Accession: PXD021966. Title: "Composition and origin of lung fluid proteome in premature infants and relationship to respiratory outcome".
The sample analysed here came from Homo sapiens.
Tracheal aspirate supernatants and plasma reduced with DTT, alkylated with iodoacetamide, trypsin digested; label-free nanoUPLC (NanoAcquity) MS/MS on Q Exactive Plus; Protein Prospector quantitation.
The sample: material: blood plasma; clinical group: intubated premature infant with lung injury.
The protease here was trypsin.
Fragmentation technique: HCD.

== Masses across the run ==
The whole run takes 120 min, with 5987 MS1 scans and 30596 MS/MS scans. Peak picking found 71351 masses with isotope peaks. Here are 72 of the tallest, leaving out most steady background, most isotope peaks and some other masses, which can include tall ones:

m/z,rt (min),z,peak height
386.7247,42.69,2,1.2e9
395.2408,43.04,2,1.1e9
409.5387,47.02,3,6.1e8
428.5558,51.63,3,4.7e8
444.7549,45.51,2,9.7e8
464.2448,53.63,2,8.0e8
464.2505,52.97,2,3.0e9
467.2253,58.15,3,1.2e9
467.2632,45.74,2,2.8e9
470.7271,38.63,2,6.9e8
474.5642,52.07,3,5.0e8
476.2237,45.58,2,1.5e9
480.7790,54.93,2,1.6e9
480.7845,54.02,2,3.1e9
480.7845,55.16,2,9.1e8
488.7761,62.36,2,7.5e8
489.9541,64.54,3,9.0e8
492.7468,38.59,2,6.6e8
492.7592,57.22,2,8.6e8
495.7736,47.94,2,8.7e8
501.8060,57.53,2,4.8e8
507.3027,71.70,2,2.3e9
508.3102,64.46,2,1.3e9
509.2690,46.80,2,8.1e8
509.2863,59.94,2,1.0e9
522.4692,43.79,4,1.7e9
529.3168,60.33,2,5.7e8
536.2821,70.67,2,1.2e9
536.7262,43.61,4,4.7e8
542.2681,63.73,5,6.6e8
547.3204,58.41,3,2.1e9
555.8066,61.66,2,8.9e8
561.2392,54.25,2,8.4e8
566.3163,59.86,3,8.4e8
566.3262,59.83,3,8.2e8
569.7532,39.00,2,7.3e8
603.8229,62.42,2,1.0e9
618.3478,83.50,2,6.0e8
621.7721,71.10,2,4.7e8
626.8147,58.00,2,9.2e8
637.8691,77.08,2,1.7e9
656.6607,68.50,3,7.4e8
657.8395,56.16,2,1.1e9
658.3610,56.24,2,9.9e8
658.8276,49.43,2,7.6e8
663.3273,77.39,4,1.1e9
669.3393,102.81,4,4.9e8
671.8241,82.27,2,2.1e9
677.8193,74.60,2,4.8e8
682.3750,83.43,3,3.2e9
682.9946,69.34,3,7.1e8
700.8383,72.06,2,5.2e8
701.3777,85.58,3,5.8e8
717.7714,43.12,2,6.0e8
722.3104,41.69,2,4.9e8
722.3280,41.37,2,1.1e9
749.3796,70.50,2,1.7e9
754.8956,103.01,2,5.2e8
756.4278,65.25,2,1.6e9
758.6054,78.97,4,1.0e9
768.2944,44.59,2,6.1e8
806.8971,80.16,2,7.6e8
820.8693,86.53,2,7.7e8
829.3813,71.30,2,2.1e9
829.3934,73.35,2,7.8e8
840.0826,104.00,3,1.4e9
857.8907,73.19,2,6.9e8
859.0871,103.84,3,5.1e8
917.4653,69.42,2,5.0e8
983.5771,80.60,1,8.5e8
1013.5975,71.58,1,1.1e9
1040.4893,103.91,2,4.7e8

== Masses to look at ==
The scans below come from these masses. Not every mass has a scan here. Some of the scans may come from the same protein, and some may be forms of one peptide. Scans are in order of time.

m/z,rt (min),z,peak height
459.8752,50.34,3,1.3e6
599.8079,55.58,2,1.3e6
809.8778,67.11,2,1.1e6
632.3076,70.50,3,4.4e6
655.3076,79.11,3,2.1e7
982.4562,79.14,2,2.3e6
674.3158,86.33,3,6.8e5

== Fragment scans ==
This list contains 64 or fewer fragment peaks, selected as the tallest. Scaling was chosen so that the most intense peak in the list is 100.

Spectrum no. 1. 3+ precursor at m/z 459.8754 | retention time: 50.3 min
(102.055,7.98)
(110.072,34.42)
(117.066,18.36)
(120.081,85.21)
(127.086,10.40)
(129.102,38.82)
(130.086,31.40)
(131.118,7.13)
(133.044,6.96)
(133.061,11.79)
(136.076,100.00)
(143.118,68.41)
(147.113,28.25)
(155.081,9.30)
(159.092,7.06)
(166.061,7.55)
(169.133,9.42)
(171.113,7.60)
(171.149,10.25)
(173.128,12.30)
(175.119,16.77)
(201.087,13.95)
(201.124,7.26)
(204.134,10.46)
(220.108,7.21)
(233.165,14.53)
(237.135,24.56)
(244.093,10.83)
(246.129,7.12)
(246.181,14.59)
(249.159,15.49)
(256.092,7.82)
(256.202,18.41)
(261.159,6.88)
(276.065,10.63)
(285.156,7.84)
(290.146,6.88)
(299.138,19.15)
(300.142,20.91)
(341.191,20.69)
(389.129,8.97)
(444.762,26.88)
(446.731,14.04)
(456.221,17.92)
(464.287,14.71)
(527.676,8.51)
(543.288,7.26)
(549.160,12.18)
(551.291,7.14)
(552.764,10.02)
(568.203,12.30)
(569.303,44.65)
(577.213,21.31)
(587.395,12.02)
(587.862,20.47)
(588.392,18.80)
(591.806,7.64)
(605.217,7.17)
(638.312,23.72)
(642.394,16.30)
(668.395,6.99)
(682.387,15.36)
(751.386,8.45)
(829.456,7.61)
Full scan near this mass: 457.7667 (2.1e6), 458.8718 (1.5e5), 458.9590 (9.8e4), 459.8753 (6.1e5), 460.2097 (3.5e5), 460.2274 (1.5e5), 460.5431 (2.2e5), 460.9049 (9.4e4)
Annotated peaks: 102.055 E immonium | 110.072 H immonium | 117.066 a1 | 120.081 F immonium | 129.102 y1-18 | 130.086 y1-17 | 133.044 C(cam) immonium | 147.113 y1 | 204.134 y2 | 256.092 b2-18 | 285.156 y5^2 | 341.191 y3 | 389.129 b3 | 456.221 y4 | 549.160 b4 | 551.291 y5-18 | 552.764 y9^2 | 569.303 y5 | 682.387 y6 | 829.456 y7
Sequence: [Carbamidomethyl]-SEDC[Carbamidomethyl]FILDHGK [moderate, 75%]

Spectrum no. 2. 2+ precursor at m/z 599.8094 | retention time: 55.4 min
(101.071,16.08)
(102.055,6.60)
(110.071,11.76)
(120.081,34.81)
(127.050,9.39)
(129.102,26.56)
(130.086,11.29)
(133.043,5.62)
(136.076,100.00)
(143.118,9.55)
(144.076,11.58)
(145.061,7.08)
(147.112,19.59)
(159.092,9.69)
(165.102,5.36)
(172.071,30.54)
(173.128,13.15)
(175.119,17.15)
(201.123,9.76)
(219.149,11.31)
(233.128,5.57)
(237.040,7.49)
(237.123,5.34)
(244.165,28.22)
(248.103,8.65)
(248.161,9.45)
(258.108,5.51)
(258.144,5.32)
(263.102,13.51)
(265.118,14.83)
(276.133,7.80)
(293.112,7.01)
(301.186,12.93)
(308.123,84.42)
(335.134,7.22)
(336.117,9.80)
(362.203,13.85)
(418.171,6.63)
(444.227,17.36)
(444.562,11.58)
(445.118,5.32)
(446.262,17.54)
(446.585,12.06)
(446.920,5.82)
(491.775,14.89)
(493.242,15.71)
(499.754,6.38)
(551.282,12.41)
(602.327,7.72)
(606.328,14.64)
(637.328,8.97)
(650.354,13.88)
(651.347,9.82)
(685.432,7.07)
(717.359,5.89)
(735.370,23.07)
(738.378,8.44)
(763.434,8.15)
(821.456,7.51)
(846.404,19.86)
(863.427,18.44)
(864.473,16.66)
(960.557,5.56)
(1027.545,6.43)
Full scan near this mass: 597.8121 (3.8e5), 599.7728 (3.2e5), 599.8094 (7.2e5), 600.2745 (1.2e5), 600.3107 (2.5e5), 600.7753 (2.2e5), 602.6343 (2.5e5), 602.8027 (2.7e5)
Annotated peaks: 129.102 y1-18 | 130.086 y1-17 | 136.076 Y immonium | 144.076 a2 | 147.112 y1 | 172.071 b2 | 244.165 y2 | 308.123 int. SGY | 335.134 b3 | 418.171 b4-18 | 551.282 y5 | 650.354 y6 | 717.359 b7-18 | 735.370 b7 | 763.434 y7 | 1027.545 y9
Sequence: [Carbamidomethyl]-GGYTLVSGYPK [moderate, 70%]

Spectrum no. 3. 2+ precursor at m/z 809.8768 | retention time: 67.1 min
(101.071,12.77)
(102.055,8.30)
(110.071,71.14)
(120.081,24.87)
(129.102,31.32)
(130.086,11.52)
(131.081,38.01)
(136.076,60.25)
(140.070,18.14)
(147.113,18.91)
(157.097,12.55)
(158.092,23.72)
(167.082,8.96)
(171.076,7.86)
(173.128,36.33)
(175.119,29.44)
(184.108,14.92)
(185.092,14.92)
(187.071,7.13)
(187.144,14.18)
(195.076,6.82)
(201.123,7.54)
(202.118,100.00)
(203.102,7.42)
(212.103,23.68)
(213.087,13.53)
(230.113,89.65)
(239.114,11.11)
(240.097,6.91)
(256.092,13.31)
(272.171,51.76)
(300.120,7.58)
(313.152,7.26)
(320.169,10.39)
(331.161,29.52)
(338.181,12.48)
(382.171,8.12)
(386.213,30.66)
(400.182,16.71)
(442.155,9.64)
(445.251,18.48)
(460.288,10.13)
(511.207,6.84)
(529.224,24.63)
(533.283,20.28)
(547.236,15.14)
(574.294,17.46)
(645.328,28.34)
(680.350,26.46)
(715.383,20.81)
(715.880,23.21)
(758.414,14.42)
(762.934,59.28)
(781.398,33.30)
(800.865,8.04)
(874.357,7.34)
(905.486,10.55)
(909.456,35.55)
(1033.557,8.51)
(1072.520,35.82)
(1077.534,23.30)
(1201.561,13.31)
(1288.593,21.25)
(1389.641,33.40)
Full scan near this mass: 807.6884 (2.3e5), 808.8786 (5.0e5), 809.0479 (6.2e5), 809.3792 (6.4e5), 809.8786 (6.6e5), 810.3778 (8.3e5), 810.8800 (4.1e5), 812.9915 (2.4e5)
Annotated peaks: 101.071 Q immonium | 102.055 E immonium | 120.081 F immonium | 131.081 a1 | 136.076 Y immonium | 158.092 y1-17 | 175.119 y1 | 202.118 a2 | 212.103 b2-18 | 230.113 b2 | 272.171 y2 | 313.152 b3-18 | 331.161 b3 | 386.213 y3 | 400.182 b4-18 | 529.224 b5-18 | 533.283 y4 | 547.236 b5 | 680.350 y5 | 781.398 y6 | 800.865 precursor-18^2 | 909.456 y7 | 1072.520 y8 | 1201.561 y9 | 1288.593 y10 | 1389.641 y11
Sequence: [Carbamidomethyl]-TATSEYQTFFNPR [low, 55%]

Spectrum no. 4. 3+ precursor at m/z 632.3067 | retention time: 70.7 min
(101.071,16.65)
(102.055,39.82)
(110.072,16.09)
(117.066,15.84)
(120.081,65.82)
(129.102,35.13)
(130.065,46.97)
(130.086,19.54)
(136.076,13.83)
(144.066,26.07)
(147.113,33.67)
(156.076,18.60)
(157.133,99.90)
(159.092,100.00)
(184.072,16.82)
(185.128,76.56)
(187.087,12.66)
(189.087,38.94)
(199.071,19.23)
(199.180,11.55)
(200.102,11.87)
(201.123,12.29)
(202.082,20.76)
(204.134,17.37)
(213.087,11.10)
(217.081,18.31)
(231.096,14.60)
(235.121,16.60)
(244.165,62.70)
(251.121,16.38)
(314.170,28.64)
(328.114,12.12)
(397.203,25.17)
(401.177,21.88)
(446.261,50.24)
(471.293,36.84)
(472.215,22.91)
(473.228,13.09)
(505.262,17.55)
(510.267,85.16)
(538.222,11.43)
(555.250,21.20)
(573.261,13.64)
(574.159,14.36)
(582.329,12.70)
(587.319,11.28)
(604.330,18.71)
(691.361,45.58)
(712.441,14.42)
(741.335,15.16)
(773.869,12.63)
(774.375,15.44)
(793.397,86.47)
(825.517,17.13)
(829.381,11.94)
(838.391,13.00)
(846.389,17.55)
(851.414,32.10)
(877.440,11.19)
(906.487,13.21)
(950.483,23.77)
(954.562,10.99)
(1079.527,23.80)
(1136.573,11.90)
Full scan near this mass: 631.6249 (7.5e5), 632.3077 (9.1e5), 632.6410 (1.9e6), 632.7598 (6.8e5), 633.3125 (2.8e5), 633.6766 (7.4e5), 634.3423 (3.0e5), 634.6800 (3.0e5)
Annotated peaks: 101.071 Q immonium | 102.055 E immonium | 110.072 H immonium | 117.066 a1 | 129.102 y1-18 | 130.086 y1-17 | 147.113 y1 | 159.092 W immonium | 184.072 b2-18 | 202.082 b2 | 397.203 y6^2 | 401.177 b4 | 472.215 b5 | 510.267 y4 | 555.250 b6-18 | 573.261 b6 | 741.335 b7-18 | 793.397 y6 | 906.487 y7 | 1136.573 y9
Sequence: [Carbamidomethyl]-SGAQATWTELPWPHEK [moderate, 75%]

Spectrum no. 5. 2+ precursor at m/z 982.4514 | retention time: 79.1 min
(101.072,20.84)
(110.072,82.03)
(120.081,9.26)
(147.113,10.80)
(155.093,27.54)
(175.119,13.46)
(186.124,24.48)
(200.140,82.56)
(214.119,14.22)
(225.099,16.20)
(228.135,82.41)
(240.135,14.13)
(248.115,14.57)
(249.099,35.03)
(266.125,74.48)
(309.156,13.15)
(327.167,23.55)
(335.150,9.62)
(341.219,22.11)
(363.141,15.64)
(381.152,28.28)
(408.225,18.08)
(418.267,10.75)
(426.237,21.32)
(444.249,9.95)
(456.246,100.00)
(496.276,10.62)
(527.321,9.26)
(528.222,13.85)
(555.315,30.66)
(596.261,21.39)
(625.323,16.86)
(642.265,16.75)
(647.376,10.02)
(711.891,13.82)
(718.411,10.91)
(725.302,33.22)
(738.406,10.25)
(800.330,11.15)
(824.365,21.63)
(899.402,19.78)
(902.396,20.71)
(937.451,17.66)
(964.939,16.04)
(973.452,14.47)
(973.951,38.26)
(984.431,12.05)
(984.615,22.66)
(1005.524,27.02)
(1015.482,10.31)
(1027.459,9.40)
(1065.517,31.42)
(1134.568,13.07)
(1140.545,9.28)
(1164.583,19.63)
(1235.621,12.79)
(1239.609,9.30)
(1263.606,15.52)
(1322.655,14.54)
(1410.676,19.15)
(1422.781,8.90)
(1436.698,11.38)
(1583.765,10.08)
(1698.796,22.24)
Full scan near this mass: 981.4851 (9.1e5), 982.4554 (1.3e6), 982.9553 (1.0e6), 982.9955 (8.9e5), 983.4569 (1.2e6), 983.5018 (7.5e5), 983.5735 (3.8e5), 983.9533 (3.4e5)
Annotated peaks: 101.072 Q immonium | 110.072 H immonium | 120.081 F immonium | 175.119 y1 | 200.140 int. VQ-28 | 228.135 int. VQ | 248.115 b2-18 | 249.099 b2-17 | 266.125 b2 | 335.150 y2 | 341.219 int. VQL | 363.141 b3-18 | 381.152 b3 | 456.246 int. LVEN | 528.222 b4 | 596.261 y4 | 642.265 b5 | 725.302 y5 | 800.330 b7 | 899.402 b8 | 937.451 y7 | 973.452 precursor-18^2 | 973.951 precursor-17^2 | 1027.459 b9 | 1065.517 y8 | 1140.545 b10 | 1164.583 y9 | 1235.621 y10 | 1239.609 b11 | 1322.655 y11 | 1436.698 y12 | 1583.765 y13 | 1698.796 y14
Sequence: HQDFNSAVQLVENFC[Carbamidomethyl]R [high, 90%]

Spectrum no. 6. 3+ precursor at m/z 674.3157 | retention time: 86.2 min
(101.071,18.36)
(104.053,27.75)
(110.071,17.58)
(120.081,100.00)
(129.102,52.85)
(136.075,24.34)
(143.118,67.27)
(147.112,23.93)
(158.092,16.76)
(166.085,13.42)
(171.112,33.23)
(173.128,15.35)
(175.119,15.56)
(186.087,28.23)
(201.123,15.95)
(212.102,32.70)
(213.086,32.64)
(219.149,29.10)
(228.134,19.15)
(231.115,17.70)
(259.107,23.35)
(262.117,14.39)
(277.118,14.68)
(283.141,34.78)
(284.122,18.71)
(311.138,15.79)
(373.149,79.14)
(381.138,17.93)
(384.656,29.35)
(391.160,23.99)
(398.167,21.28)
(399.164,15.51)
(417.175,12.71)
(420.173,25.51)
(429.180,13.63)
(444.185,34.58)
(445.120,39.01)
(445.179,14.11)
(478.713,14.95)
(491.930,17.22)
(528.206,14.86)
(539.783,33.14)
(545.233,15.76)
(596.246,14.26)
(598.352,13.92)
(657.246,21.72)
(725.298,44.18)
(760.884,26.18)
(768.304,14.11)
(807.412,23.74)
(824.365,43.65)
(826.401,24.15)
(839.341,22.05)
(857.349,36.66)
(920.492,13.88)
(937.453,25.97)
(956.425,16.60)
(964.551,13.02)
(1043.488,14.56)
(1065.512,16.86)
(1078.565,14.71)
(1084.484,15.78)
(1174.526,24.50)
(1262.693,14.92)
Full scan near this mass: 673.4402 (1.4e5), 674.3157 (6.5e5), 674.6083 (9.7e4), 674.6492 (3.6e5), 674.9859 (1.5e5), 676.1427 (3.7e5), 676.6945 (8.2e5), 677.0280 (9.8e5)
Annotated peaks: 101.071 Q immonium | 110.071 H immonium | 120.081 F immonium | 158.092 y1-17 | 175.119 y1 | 284.122 b4-18^2 | 384.656 b6-18^2 | 391.160 int. QDF | 420.173 b7-18^2 | 429.180 b7^2 | 478.713 b8^2 | 725.298 y5 | 768.304 b6-18 | 824.365 y6 | 839.341 b7-18 | 857.349 b7 | 937.453 y7 | 956.425 b8 | 1065.512 y8 | 1084.484 b9
Sequence: H[Carbamidomethyl]QDFNSAVQLVENFC[Carbamidomethyl]R [very low, 20%] / [Carbamidomethyl]-HQDFNSAVQLVENFC[Carbamidomethyl]R [very low, 15%]
The doubt is over which residue is modified.

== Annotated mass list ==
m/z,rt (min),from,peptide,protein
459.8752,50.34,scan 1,[Carbamidomethyl]-SEDC[Carbamidomethyl]FILDHGK (uncertain),"GSN, if the peptide is right"
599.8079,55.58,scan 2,[Carbamidomethyl]-GGYTLVSGYPK (uncertain),"HPX, if the peptide is right"
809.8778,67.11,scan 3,[Carbamidomethyl]-TATSEYQTFFNPR (uncertain),"F2, if the peptide is right"
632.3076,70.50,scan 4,[Carbamidomethyl]-SGAQATWTELPWPHEK (uncertain),"HPX, if the peptide is right"
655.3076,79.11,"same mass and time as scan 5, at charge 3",HQDFNSAVQLVENFC[Carbamidomethyl]R,F2
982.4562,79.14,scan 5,HQDFNSAVQLVENFC[Carbamidomethyl]R,F2
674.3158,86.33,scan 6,H[Carbamidomethyl]QDFNSAVQLVENFC[Carbamidomethyl]R (only a guess),"F2, if the peptide is right"